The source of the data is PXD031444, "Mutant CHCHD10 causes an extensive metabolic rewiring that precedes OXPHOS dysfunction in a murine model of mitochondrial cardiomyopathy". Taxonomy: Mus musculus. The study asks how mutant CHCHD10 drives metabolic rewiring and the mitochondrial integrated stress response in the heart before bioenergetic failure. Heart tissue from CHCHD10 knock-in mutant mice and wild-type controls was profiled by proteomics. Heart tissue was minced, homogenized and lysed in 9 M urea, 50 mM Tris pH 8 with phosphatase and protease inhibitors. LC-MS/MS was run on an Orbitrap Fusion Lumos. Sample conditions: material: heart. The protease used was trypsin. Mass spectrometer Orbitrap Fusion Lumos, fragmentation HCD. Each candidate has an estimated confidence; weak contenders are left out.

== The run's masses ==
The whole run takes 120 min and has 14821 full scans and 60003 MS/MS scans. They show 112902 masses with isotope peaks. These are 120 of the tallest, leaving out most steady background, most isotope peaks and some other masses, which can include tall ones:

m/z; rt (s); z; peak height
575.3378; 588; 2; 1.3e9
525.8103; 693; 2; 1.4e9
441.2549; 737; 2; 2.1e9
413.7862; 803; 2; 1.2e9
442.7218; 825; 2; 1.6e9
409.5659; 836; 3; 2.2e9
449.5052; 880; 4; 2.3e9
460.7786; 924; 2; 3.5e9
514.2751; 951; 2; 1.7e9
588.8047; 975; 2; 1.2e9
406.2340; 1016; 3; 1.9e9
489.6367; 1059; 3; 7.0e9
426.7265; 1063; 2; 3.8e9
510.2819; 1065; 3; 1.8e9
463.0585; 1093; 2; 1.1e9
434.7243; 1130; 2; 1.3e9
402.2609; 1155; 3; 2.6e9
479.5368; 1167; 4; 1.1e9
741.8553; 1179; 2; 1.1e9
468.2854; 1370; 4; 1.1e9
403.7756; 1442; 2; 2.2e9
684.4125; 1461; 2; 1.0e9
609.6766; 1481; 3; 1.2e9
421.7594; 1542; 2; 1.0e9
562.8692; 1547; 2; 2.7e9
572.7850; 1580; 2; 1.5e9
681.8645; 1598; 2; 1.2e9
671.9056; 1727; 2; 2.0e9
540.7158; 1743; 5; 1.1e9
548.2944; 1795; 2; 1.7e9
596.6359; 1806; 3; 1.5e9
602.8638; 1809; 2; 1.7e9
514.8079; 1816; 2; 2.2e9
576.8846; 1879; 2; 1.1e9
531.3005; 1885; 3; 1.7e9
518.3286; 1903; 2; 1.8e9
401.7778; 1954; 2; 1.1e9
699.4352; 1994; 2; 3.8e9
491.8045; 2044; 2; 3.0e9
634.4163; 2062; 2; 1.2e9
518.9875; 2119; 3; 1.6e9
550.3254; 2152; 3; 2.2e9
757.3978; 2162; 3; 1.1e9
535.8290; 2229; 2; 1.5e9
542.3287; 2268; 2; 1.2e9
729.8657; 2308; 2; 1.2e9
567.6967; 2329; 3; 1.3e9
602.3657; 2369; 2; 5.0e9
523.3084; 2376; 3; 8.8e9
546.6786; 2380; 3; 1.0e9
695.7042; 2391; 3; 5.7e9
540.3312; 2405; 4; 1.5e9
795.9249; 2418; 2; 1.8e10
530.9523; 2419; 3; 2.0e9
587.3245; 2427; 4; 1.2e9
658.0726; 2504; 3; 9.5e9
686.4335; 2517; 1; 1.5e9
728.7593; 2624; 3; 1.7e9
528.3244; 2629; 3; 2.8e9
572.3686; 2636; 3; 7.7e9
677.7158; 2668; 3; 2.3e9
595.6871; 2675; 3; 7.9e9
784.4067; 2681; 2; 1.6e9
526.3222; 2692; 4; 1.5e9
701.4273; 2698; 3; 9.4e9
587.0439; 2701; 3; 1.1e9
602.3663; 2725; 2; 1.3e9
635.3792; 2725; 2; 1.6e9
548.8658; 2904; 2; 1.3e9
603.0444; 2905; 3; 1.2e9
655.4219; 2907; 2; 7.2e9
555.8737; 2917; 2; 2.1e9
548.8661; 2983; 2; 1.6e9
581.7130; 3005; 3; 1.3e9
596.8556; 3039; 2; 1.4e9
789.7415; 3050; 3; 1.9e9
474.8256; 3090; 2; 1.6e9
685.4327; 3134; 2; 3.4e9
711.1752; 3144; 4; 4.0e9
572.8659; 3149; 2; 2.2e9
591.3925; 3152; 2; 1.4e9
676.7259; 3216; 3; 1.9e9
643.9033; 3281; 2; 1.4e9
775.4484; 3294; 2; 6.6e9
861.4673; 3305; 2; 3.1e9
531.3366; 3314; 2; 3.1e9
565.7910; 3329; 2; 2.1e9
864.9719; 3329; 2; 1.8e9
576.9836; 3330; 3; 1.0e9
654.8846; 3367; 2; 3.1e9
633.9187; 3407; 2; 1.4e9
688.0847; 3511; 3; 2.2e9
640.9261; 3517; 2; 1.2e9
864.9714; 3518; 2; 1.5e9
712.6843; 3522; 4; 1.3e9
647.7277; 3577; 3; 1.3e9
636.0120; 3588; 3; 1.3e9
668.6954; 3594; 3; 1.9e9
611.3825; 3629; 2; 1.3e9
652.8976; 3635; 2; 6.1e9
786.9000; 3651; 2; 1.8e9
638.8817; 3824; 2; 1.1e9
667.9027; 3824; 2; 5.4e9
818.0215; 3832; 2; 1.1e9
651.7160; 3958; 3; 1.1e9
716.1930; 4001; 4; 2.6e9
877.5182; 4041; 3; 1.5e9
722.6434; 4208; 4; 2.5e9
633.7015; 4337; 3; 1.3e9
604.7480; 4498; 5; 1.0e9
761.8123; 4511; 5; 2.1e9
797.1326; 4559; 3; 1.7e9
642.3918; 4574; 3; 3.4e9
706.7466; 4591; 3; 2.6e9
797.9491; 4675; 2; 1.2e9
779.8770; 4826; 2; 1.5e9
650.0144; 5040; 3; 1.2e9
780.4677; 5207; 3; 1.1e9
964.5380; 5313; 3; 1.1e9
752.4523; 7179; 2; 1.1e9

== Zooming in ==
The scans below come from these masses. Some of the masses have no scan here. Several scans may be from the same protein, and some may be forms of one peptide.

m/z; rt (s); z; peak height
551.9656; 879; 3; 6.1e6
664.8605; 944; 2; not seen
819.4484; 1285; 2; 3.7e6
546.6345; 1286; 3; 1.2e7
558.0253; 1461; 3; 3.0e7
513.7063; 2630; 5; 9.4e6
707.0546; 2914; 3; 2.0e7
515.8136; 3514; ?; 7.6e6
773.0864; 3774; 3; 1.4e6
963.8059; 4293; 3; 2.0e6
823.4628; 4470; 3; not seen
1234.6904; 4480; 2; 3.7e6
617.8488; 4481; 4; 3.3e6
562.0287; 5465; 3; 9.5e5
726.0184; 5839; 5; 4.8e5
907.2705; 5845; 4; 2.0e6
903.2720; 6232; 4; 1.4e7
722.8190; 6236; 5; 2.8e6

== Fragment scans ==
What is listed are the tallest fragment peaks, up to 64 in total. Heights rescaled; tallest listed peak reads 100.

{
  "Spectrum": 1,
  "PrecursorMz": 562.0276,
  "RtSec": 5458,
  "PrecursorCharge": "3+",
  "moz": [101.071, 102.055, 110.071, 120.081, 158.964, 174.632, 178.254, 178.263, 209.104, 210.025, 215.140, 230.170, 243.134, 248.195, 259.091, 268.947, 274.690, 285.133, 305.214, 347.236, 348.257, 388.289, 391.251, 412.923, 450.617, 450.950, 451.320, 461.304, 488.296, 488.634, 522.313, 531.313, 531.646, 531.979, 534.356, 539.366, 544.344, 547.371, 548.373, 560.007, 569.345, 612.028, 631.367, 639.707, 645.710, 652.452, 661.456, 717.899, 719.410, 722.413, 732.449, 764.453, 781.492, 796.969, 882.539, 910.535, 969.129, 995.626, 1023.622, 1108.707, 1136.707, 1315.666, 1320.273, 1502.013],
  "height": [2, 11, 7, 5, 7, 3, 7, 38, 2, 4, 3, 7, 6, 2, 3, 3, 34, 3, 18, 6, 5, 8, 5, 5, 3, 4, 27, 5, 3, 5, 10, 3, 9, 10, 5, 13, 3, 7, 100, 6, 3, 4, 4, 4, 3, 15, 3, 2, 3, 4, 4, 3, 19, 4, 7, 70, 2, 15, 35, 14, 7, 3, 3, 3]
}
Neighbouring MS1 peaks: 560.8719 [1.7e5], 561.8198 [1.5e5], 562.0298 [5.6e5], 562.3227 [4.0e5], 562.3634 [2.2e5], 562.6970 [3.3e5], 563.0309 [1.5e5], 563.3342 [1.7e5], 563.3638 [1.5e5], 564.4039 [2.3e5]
Best hit: RGIVLLEELLPK(tmtpro)
Confidence: very high, 99%
Peak identities:
451.320 y1
548.373 y2
274.690 y2(2+)
661.456 y3
539.366 b5
652.452 b6
781.492 b7
391.251 b7(2+)
910.535 b8
1023.622 b9
1136.707 b10
882.539 a8
995.626 a9
1108.707 a10
215.140 internal LE-CO
243.134 internal LE
259.091 internal EE
102.055 imm(E)
305.214 tag ion

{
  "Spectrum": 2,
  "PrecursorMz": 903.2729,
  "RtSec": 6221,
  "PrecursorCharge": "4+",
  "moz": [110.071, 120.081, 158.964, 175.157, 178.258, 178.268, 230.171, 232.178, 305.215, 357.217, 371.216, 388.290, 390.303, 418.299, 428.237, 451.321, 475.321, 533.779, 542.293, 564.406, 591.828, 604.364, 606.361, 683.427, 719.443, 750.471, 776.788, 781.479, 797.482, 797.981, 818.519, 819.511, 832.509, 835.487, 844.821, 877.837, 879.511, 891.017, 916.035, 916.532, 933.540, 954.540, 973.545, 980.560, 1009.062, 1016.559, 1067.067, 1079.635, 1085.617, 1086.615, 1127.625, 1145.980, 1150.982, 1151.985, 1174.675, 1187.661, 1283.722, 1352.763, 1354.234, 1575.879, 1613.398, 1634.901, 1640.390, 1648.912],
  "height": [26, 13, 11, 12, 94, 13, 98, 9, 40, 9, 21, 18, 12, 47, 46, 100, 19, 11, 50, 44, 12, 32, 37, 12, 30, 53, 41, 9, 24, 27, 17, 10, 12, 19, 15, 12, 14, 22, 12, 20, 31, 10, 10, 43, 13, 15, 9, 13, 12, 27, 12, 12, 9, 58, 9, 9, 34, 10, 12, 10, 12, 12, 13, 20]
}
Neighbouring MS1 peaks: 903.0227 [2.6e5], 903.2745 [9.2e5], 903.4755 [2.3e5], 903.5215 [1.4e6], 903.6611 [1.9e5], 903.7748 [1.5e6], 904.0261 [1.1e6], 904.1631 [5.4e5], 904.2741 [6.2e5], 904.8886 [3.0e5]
Best hit: (tmtpro)-LGMIVDK(tmtpro)IDADK(tmtpro)DGFVTEGELK(tmtpro)
Confidence: very high, 99%
Peak identities:
451.321 y1
564.406 y2
750.471 y4
879.511 y5
980.560 y6
1079.635 y7
1283.722 y9
916.035 y11(2+)
973.545 y12(2+)
1009.062 y13(2+)
418.299 b1
475.321 b2
606.361 b3
719.443 b4
818.519 b5
933.540 b6
683.427 b7(2+)
797.482 b9(2+)
390.303 a1
120.081 imm(F)
305.215 tag ion
797.981 b9(2+) M+1
916.532 y11(2+) M+1

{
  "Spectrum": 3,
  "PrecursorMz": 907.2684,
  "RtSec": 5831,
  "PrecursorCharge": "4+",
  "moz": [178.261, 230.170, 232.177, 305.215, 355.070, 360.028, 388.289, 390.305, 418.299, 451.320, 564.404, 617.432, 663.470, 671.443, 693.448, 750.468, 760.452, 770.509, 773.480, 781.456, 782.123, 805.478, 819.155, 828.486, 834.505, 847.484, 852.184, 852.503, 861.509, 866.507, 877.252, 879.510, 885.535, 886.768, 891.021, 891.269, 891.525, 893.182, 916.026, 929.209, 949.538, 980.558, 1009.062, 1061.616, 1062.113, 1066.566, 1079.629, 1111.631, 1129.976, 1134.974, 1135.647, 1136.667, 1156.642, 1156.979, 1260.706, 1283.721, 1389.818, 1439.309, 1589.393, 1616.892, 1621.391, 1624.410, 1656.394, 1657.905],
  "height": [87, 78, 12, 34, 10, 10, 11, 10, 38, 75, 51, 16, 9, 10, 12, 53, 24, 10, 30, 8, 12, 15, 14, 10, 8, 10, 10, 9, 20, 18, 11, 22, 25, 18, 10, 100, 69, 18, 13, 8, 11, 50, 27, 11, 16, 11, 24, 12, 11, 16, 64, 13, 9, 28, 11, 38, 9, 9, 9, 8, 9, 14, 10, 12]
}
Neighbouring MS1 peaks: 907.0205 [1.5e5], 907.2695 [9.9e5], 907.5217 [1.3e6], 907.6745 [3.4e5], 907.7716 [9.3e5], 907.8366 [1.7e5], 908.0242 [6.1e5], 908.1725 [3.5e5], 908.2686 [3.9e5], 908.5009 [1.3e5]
Against scan 2, the neutral mass is about 15.98 Da heavier. Recurring here: scan 2's y2, y4, y5, y6, y7, y9, y11(2+) and y13(2+). Shifted by that mass, divided by the ion's charge: scan 2's b5 to 834.505, b6 to 949.538, b9(2+) to 805.478.
Best hit: (tmtpro)-LGM(ox)IVDK(tmtpro)IDADK(tmtpro)DGFVTEGELK(tmtpro)
Confidence: very high, 99%
Peak identities:
451.320 y1
564.404 y2
693.448 y3
750.468 y4
879.510 y5
980.558 y6
1079.629 y7
1283.721 y9
916.026 y11(2+)
1009.062 y13(2+)
1066.566 y14(2+)
893.182 y16(3+)
418.299 b1
834.505 b5
949.538 b6
805.478 b9(2+)
861.509 y5-H2O
1061.616 y7-H2O
671.443 b4-CH4SO
770.509 b5-CH4SO
885.535 b6-CH4SO
390.305 a1
891.269 parent-CH4SO(4+)
305.215 tag ion
891.525 parent-CH4SO(4+) M+1

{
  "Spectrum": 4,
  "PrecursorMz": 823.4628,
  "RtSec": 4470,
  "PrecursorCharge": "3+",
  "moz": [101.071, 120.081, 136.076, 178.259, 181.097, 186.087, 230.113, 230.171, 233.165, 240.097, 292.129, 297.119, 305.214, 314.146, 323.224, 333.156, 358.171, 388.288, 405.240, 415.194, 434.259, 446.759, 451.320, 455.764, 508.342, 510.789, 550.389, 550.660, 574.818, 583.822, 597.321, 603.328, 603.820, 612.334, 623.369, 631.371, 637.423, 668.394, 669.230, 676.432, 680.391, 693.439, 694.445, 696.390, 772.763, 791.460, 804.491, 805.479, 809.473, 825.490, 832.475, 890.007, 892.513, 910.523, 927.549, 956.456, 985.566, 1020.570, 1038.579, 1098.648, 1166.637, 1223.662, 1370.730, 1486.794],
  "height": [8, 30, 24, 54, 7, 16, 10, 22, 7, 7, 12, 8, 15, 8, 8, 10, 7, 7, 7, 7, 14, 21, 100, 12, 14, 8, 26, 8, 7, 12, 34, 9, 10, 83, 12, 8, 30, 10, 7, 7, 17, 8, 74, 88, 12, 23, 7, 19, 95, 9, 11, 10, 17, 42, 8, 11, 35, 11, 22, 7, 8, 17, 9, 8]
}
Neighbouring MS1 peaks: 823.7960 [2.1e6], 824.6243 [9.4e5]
Best hit: (tmtpro)-EYVLTQQGFIYQGSVK(tmtpro)
Confidence: very high, 99%
Peak identities:
451.320 y1
550.389 y2
637.423 y3
694.445 y4
985.566 y6
1098.648 y7
623.369 y8(2+)
434.259 b1
597.321 b2
696.390 b3
809.473 b4
910.523 b5
1038.579 b6
1166.637 b7
1223.662 b8
1370.730 b9
676.432 y4-H2O
804.491 y5-H2O
805.479 y5-NH3
791.460 b4-H2O
892.513 b5-H2O
1020.570 b6-H2O
668.394 a3
186.087 internal QG
230.113 internal TQ
292.129 internal YQ
314.146 internal QQG
333.156 internal QGF
358.171 internal TQQ
415.194 internal TQQG
101.071 imm(Q)
120.081 imm(F)
136.076 imm(Y)
305.214 tag ion

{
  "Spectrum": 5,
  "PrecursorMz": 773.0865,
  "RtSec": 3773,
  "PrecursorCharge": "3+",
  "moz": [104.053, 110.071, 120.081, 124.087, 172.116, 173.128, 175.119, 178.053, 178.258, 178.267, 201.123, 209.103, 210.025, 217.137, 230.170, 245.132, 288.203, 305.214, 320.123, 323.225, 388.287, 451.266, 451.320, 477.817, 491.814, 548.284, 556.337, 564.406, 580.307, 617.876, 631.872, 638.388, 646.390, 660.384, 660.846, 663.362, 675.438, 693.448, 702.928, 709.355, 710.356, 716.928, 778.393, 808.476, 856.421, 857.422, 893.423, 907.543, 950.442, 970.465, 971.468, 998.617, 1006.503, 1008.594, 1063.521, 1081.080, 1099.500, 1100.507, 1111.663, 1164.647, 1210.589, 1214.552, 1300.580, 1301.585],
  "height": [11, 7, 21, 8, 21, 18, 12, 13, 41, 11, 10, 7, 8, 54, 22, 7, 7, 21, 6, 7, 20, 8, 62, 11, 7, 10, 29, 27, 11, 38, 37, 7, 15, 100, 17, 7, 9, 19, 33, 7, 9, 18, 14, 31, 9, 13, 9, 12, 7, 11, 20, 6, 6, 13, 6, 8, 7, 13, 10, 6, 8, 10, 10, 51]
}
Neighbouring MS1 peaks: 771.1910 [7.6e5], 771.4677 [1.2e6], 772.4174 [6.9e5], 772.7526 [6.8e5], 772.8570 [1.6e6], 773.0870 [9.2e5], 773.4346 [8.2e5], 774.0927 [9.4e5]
Best hit: IDDDK(tmtpro)DGFVTVDELK(tmtpro)
Confidence: very high, 99%
Peak identities:
451.320 y1
564.406 y2
693.448 y3
808.476 y4
907.543 y5
1008.594 y6
1006.503 b6
1063.521 b7
1210.589 b8
675.438 y3-H2O
201.123 a2
320.123 internal DGF
663.362 internal DDK(tmtpro)
778.393 internal DDDK(tmtpro)
120.081 imm(F)
305.214 tag ion

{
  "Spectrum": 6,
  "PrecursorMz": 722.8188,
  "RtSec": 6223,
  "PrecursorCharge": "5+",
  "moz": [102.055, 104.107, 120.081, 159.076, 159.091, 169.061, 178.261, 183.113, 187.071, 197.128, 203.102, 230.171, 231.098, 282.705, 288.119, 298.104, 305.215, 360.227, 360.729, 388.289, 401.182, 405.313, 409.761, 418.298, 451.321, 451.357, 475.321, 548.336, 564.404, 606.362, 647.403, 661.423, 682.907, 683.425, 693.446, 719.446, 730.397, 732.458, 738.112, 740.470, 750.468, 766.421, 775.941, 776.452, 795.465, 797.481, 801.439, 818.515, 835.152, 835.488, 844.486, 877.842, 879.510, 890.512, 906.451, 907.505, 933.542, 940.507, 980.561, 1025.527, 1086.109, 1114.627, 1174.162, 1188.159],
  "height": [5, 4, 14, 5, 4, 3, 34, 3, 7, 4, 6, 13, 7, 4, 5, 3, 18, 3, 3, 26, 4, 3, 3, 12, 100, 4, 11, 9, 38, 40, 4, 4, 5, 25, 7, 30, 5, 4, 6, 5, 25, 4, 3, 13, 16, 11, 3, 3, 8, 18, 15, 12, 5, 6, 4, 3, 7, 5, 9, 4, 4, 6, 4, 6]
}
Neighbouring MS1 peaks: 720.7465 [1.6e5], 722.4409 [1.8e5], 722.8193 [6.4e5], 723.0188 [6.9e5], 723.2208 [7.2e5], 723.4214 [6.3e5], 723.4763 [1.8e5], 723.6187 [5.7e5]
The same neutral mass as scan 2, at another charge and at about the same time. Shared peaks include scan 2's b6, b7(2+), b9(2+), y1, y2, y4, y5 and y6.
Best hit: (tmtpro)-LGMIVDK(tmtpro)IDADK(tmtpro)DGFVTEGELK(tmtpro)
Confidence: very high, 99%
Peak identities:
451.321 y1
564.404 y2
282.705 y2(2+)
693.446 y3
750.468 y4
879.510 y5
980.561 y6
418.298 b1
475.321 b2
606.362 b3
719.446 b4
818.515 b5
933.542 b6
683.425 b7(2+)
797.481 b9(2+)
890.512 b11(2+)
738.112 b12(3+)
776.452 b13(3+)
795.465 b14(3+)
844.486 b15(3+)
732.458 y4-H2O
159.076 internal DA-CO
187.071 internal DA
203.102 internal TE-CO
231.098 internal TE
288.119 internal TEG
548.336 internal DK(tmtpro)
647.403 internal VDK(tmtpro)
661.423 internal DK(tmtpro)I
102.055 imm(E)
120.081 imm(F)
305.215 tag ion

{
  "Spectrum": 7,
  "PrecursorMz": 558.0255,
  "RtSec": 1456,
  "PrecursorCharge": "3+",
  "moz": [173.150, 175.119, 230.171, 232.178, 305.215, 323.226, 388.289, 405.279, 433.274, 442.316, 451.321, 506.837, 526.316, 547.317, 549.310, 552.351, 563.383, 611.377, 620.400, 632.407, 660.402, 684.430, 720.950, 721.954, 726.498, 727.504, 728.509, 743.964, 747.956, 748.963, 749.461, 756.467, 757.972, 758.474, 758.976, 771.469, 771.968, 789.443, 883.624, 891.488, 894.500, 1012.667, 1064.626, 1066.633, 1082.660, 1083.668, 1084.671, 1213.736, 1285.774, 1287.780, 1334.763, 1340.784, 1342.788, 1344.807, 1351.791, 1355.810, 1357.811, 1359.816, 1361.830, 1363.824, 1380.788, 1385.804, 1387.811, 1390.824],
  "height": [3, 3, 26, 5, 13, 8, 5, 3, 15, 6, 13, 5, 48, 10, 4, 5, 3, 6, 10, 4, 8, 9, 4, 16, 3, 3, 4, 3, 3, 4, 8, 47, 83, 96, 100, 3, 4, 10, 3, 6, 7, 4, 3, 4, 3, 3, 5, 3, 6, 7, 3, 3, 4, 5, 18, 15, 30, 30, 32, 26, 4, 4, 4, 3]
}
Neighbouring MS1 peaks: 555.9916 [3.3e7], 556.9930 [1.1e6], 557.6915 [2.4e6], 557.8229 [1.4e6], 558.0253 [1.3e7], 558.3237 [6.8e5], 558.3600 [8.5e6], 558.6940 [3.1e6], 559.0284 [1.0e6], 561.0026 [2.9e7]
Best hit: (tmtpro)-GNALEK(tmtpro)K(tmtpro)
Confidence: moderate, 65%
Close rivals: (tmtpro)-GANLEK(tmtpro)K(tmtpro) (very low, 20%)
The order of two neighbouring residues is in doubt.
Peak identities (best match):
451.321 y1
883.624 y2
442.316 y2(2+)
1012.667 y3
506.837 y3(2+)
563.383 y4(2+)
547.317 b3
660.402 b4
789.443 b5
611.377 b6(2+)
632.407 a4
552.351 parent-NH3(3+)
305.215 tag ion

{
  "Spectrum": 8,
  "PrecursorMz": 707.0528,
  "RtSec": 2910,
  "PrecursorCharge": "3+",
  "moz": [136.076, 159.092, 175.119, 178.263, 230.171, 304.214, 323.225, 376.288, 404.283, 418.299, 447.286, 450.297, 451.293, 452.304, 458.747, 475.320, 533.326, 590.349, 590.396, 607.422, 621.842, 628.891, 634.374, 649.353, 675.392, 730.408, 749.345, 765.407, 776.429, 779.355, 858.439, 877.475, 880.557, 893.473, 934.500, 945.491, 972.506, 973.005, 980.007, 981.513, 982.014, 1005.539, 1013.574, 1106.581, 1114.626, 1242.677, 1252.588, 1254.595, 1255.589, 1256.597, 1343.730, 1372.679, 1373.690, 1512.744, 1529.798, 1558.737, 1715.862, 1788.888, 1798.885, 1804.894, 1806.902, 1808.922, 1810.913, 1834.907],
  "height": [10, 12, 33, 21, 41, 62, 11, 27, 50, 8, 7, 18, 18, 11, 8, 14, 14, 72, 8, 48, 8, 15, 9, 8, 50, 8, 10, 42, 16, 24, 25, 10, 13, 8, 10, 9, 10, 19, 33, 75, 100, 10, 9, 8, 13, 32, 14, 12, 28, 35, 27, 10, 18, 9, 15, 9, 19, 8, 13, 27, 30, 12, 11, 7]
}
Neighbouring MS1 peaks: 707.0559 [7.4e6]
Best hit: (tmtpro)-VADWTGATYQDK(tmtpro)R
Confidence: very high, 99%
Peak identities:
175.119 y1
607.422 y2
304.214 y2(2+)
1013.574 y5
1114.626 y6
1242.677 y8
621.842 y8(2+)
1343.730 y9
1529.798 y10
765.407 y10(2+)
1715.862 y12
858.439 y12(2+)
404.283 b1
475.320 b2
590.349 b3
776.429 b4
877.475 b5
934.500 b6
1005.539 b7
1106.581 b8
1512.744 b11
590.396 y2-NH3
376.288 a1
136.076 imm(Y)
159.092 imm(W)

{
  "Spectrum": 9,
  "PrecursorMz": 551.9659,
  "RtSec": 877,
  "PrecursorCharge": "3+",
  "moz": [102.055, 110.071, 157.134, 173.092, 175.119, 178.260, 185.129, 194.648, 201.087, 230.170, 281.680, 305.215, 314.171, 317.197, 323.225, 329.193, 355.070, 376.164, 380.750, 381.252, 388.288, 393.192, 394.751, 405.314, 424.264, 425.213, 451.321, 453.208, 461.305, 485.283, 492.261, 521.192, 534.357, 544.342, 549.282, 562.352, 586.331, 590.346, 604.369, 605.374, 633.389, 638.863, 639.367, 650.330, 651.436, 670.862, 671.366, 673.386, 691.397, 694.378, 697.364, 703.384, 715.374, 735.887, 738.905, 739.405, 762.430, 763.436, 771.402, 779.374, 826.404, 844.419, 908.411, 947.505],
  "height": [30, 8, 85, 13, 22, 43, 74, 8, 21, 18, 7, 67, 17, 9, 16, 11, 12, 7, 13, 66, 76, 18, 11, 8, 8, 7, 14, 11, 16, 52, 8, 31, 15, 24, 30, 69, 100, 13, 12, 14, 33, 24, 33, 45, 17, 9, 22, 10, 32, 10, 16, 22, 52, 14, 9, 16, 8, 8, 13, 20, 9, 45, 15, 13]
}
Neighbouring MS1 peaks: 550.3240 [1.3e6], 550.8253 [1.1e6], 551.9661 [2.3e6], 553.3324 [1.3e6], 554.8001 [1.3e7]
Best hit: LAEK(tmtpro)EETGVAM(ox)R
Confidence: very high, 99%
Peak identities:
175.119 y1
393.192 y3
492.261 y4
549.282 y5
650.330 y6
779.374 y7
908.411 y8
670.862 y9(2+)
185.129 b2
314.171 b3
329.193 y3-CH4SO
376.164 y3-NH3
485.283 y5-CH4SO
586.331 y6-CH4SO
715.374 y7-CH4SO
844.419 y8-CH4SO
638.863 y9-CH4SO(2+)
157.134 a2
633.389 internal AEK(tmtpro)
673.386 internal EK(tmtpro)E-H2O
691.397 internal EK(tmtpro)E
762.430 internal AEK(tmtpro)E
102.055 imm(E)
305.215 tag ion
639.367 y9-CH4SO(2+) M+1

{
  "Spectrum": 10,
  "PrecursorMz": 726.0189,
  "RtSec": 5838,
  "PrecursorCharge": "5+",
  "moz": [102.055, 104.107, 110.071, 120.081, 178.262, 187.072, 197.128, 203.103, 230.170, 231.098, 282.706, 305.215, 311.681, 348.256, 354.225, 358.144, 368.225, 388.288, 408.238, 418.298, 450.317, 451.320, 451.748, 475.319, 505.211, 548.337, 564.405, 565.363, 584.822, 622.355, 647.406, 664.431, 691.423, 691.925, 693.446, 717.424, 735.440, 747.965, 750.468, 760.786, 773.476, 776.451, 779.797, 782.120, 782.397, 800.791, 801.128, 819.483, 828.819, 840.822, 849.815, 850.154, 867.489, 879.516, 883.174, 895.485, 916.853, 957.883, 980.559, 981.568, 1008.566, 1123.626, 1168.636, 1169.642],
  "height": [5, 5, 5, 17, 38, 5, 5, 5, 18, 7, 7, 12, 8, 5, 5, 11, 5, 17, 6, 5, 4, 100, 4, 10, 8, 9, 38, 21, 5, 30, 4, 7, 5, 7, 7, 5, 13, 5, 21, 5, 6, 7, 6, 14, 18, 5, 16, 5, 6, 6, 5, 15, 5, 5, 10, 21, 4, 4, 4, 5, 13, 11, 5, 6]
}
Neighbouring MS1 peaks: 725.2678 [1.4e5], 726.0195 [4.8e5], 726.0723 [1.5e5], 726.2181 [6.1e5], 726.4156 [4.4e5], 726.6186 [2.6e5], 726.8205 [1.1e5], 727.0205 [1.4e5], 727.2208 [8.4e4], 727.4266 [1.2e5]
The same neutral mass as scan 3, in a different charge state and at about the same time. Recurring here: scan 3's b1, y1, y2, y3, y4, y5 and y6.
Best hit: (tmtpro)-LGM(ox)IVDK(tmtpro)IDADK(tmtpro)DGFVTEGELK(tmtpro)
Confidence: very high, 99%
Peak identities:
451.320 y1
564.405 y2
282.706 y2(2+)
693.446 y3
750.468 y4
879.516 y5
980.559 y6
418.298 b1
475.319 b2
622.355 b3
735.440 b4
691.423 b7(2+)
747.965 b8(2+)
800.791 b14(3+)
849.815 b15(3+)
717.424 b4-H2O
647.406 internal VDK(tmtpro)
776.451 internal DK(tmtpro)ID
102.055 imm(E)
120.081 imm(F)
305.215 tag ion
691.925 b7(2+) M+1
981.568 y6 M+1
Probably co-isolated: (tmtpro)-AFDSGIIPMEFVNK(tmtpro)/3 at m/z 726.07, with y2 565.363, y3 664.431, b5 782.397, b6 895.485, b7 1008.566, y7 1168.636

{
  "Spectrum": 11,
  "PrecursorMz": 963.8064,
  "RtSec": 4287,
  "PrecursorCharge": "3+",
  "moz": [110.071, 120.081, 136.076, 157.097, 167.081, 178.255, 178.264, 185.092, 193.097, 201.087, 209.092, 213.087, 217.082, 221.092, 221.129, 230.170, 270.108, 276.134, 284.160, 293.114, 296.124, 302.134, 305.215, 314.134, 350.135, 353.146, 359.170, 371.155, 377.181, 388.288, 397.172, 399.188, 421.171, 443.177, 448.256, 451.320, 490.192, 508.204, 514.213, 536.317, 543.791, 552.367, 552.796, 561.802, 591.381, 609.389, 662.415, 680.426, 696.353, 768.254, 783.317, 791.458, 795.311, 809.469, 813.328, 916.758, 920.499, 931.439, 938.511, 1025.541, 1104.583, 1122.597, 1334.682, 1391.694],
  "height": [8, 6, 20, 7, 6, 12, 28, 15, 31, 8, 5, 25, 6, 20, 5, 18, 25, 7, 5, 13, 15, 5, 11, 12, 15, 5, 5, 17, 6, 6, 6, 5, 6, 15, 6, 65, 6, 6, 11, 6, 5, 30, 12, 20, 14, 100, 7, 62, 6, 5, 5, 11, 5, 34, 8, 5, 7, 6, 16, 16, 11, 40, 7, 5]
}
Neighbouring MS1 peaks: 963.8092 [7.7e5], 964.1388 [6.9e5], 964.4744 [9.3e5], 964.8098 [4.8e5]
Best hit: GYEASVDSLTFGAVTGPDPSEEAGTK(tmtpro)
Confidence: very high, 99%
Peak identities:
451.320 y1
552.367 y2
609.389 y3
680.426 y4
809.469 y5
938.511 y6
1025.541 y7
1122.597 y8
561.802 y8(2+)
1334.682 y10
1391.694 y11
696.353 y11(2+)
221.092 b2
350.135 b3
421.171 b4
508.204 b5
591.381 y3-H2O
662.415 y4-H2O
791.458 y5-H2O
920.499 y6-H2O
1104.583 y8-H2O
552.796 y8-H2O(2+)
490.192 b5-H2O
193.097 a2
157.097 internal PS-CO
167.081 internal PS-H2O
185.092 internal PS
201.087 internal EA
213.087 internal PD
217.082 internal SE
270.108 internal GPD
276.134 internal FGA
293.114 internal YE
296.124 internal PSE-H2O
302.134 internal SVD
314.134 internal PSE
371.155 internal TGPD
377.181 internal TFGA
397.172 internal PDPS
443.177 internal PSEE
514.213 internal PSEEA
120.081 imm(F)
136.076 imm(Y)
305.215 tag ion

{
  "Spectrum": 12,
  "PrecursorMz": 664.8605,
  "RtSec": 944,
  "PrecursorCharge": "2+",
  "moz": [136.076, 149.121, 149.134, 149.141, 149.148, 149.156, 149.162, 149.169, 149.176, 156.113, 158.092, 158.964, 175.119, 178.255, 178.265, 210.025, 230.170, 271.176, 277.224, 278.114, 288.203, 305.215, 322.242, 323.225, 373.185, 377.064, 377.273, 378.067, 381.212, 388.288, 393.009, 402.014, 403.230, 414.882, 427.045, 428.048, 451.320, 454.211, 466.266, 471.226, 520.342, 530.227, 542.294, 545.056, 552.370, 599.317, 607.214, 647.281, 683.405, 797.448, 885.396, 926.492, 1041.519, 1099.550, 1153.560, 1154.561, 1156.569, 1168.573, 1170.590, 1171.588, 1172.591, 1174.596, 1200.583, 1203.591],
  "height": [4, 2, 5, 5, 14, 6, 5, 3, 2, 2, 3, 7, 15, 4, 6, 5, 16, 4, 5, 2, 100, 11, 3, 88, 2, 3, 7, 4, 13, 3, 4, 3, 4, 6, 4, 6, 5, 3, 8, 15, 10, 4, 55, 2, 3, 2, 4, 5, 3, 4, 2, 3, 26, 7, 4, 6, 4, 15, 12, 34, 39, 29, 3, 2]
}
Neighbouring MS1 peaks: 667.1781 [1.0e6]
Best hit: SK(tmtpro)YNEDIR
Confidence: very high, 99%
Peak identities:
175.119 y1
288.203 y2
403.230 y3
520.342 b2
683.405 b3
797.448 b4
926.492 b5
1041.519 b6
158.092 y1-NH3
271.176 y2-NH3
136.076 imm(Y)
305.215 tag ion

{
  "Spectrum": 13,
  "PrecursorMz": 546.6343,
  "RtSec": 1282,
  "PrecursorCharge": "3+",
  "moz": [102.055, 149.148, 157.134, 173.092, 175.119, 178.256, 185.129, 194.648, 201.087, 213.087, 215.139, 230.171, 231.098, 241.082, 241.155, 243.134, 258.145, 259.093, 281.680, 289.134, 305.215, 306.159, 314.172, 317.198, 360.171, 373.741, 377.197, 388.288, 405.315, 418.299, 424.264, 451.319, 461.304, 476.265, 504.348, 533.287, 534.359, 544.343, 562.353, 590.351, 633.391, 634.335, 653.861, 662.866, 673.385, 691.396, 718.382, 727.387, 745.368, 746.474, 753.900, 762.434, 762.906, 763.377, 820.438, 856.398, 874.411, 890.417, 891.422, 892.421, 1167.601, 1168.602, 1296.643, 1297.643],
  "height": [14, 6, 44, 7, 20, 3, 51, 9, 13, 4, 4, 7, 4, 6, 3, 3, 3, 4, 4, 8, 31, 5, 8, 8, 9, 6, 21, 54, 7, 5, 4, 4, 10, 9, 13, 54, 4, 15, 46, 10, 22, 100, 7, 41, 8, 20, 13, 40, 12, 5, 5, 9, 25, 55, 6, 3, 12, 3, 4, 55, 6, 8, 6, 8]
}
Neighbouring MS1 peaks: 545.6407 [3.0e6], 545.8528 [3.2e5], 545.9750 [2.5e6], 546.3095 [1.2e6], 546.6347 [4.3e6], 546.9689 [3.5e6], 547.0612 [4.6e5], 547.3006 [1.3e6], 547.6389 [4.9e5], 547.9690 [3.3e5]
Relative to scan 9, this peptide measures about 15.99 Da lighter. Shared peaks include that scan's b2, b3 and y1. Shifted by that mass: that scan's y3 to 377.197, y4 to 476.265, y5 to 533.287, y6 to 634.335, y7 to 763.377.
Best hit: LAEK(tmtpro)EETGVAMR
Confidence: very high, 99%
Peak identities:
175.119 y1
306.159 y2
377.197 y3
476.265 y4
533.287 y5
634.335 y6
763.377 y7
892.421 y8
662.866 y9(2+)
727.387 y10(2+)
762.906 y11(2+)
185.129 b2
314.172 b3
746.474 b4
373.741 b4(2+)
289.134 y2-NH3
360.171 y3-NH3
745.368 y7-H2O
874.411 y8-H2O
653.861 y9-H2O(2+)
718.382 y10-H2O(2+)
753.900 y11-H2O(2+)
157.134 a2
173.092 internal AE-CO
201.087 internal AE
213.087 internal ET-H2O
231.098 internal ET
241.082 internal EE-H2O
258.145 internal TGV
259.093 internal EE
534.359 internal EK(tmtpro)-CO
544.343 internal EK(tmtpro)-H2O
562.353 internal EK(tmtpro)
633.391 internal AEK(tmtpro)
673.385 internal EK(tmtpro)E-H2O
691.396 internal EK(tmtpro)E
762.434 internal AEK(tmtpro)E
820.438 internal EK(tmtpro)EE
102.055 imm(E)
305.215 tag ion

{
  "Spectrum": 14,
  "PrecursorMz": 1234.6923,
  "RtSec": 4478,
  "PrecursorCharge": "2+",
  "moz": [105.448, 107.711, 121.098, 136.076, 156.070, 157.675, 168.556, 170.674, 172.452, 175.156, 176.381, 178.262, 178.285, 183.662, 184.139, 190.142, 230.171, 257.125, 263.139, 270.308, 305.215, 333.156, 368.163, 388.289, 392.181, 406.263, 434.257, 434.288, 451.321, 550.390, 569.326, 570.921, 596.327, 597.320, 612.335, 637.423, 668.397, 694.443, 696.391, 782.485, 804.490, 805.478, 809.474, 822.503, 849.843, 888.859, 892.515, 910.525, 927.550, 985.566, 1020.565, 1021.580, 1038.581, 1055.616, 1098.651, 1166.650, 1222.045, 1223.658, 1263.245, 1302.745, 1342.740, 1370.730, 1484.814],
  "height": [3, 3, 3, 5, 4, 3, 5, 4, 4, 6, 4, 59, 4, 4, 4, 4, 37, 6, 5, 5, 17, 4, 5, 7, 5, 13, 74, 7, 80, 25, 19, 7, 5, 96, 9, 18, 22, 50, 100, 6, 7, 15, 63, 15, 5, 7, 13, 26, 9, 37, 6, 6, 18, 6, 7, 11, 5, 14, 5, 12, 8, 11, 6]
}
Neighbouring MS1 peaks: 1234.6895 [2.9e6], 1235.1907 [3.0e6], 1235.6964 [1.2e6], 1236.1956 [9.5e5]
The same neutral mass as scan 4, in a different charge state and at about the same time. The peaks in common include scan 4's b8, b9, y1, y2, y3, y4, y6 and y7.
Best hit: (tmtpro)-EYVLTQQGFIYQGSVK(tmtpro)
Confidence: very high, 99%
Peak identities:
451.321 y1
550.390 y2
637.423 y3
694.443 y4
822.503 y5
985.566 y6
1098.651 y7
1302.745 y9
434.257 b1
597.320 b2
696.391 b3
809.474 b4
910.525 b5
1038.581 b6
1166.650 b7
1223.658 b8
1370.730 b9
804.490 y5-H2O
805.478 y5-NH3
892.515 b5-H2O
1020.565 b6-H2O
406.263 a1
569.326 a2
668.397 a3
1342.740 a9
257.125 internal QQ
263.139 internal YV
333.156 internal QGF
136.076 imm(Y)
305.215 tag ion

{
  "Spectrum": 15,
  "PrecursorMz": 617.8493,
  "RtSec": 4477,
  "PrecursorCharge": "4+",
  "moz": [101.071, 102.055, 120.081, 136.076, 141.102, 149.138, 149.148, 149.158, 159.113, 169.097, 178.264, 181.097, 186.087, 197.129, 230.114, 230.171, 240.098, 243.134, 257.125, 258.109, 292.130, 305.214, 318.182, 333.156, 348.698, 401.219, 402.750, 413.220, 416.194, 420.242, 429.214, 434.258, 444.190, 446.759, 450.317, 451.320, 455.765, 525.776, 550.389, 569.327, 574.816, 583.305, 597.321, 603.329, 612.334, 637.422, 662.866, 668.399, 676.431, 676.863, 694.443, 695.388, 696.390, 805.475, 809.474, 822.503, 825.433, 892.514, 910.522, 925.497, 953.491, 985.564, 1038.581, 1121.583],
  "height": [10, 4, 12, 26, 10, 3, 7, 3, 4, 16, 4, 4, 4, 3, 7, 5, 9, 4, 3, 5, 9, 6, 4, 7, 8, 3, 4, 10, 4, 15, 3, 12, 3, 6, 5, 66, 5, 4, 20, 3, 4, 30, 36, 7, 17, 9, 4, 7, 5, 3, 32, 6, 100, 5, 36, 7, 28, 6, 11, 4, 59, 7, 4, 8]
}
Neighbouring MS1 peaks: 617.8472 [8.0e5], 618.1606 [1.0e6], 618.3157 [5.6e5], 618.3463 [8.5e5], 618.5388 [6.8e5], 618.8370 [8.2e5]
Same neutral mass as scan 4, at another charge and at about the same time. Shared peaks include scan 4's b4, b5, b6, y1, y2, y3, y4 and y6.
Best hit: (tmtpro)-EYVLTQQGFIYQGSVK(tmtpro)
Confidence: very high, 99%
Peak identities:
451.320 y1
550.389 y2
637.422 y3
694.443 y4
822.503 y5
985.564 y6
434.258 b1
597.321 b2
696.390 b3
809.474 b4
910.522 b5
1038.581 b6
676.431 y4-H2O
805.475 y5-NH3
402.750 y5-H2O(2+)
892.514 b5-H2O
569.327 a2
668.399 a3
186.087 internal QG
230.114 internal TQ
257.125 internal QQ
292.130 internal YQ
318.182 internal GFI
333.156 internal QGF
101.071 imm(Q)
102.055 imm(E)
120.081 imm(F)
136.076 imm(Y)
305.214 tag ion

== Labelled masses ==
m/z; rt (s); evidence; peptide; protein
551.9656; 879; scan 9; LAEK(tmtpro)EETGVAM(ox)R; Tgm2
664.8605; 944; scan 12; SK(tmtpro)YNEDIR; Fis1
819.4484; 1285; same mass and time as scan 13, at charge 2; LAEK(tmtpro)EETGVAMR; Tgm2
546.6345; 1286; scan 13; LAEK(tmtpro)EETGVAMR; Tgm2
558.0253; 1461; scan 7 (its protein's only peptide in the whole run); (tmtpro)-GNALEK(tmtpro)K(tmtpro) (uncertain); Ptk2, if the peptide is right (rests on one peptide)
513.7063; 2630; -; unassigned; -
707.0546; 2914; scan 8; (tmtpro)-VADWTGATYQDK(tmtpro)R; Eif3d
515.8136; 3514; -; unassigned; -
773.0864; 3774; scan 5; IDDDK(tmtpro)DGFVTVDELK(tmtpro); Calu
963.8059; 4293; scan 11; GYEASVDSLTFGAVTGPDPSEEAGTK(tmtpro); Tgm2
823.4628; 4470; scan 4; (tmtpro)-EYVLTQQGFIYQGSVK(tmtpro); Tgm2
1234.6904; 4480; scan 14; (tmtpro)-EYVLTQQGFIYQGSVK(tmtpro); Tgm2
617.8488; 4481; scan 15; (tmtpro)-EYVLTQQGFIYQGSVK(tmtpro); Tgm2
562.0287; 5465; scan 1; RGIVLLEELLPK(tmtpro); Fis1
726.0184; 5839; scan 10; (tmtpro)-LGM(ox)IVDK(tmtpro)IDADK(tmtpro)DGFVTEGELK(tmtpro); a variant or close relative of Calu
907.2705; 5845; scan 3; (tmtpro)-LGM(ox)IVDK(tmtpro)IDADK(tmtpro)DGFVTEGELK(tmtpro); a variant or close relative of Calu
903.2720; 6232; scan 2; (tmtpro)-LGMIVDK(tmtpro)IDADK(tmtpro)DGFVTEGELK(tmtpro); a variant or close relative of Calu
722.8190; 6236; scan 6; (tmtpro)-LGMIVDK(tmtpro)IDADK(tmtpro)DGFVTEGELK(tmtpro); a variant or close relative of Calu

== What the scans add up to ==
- Scans 1 and 12: 2 peptides of Mitochondrial fission 1 protein (Fis1, Q9CQ92). These scans cover residues 45-64 of its 152 residues.
- Scans 2, 3, 5, 6 and 10: 2 peptides of Calumenin (Calu, O35887) or of its close relatives.
- Scans 4, 9, 11, 13, 14 and 15: 3 peptides of Protein-glutamine gamma-glutamyltransferase 2 (Tgm2, P21981). These scans cover residues 49-74, 158-173 and 465-476 of its 686 residues.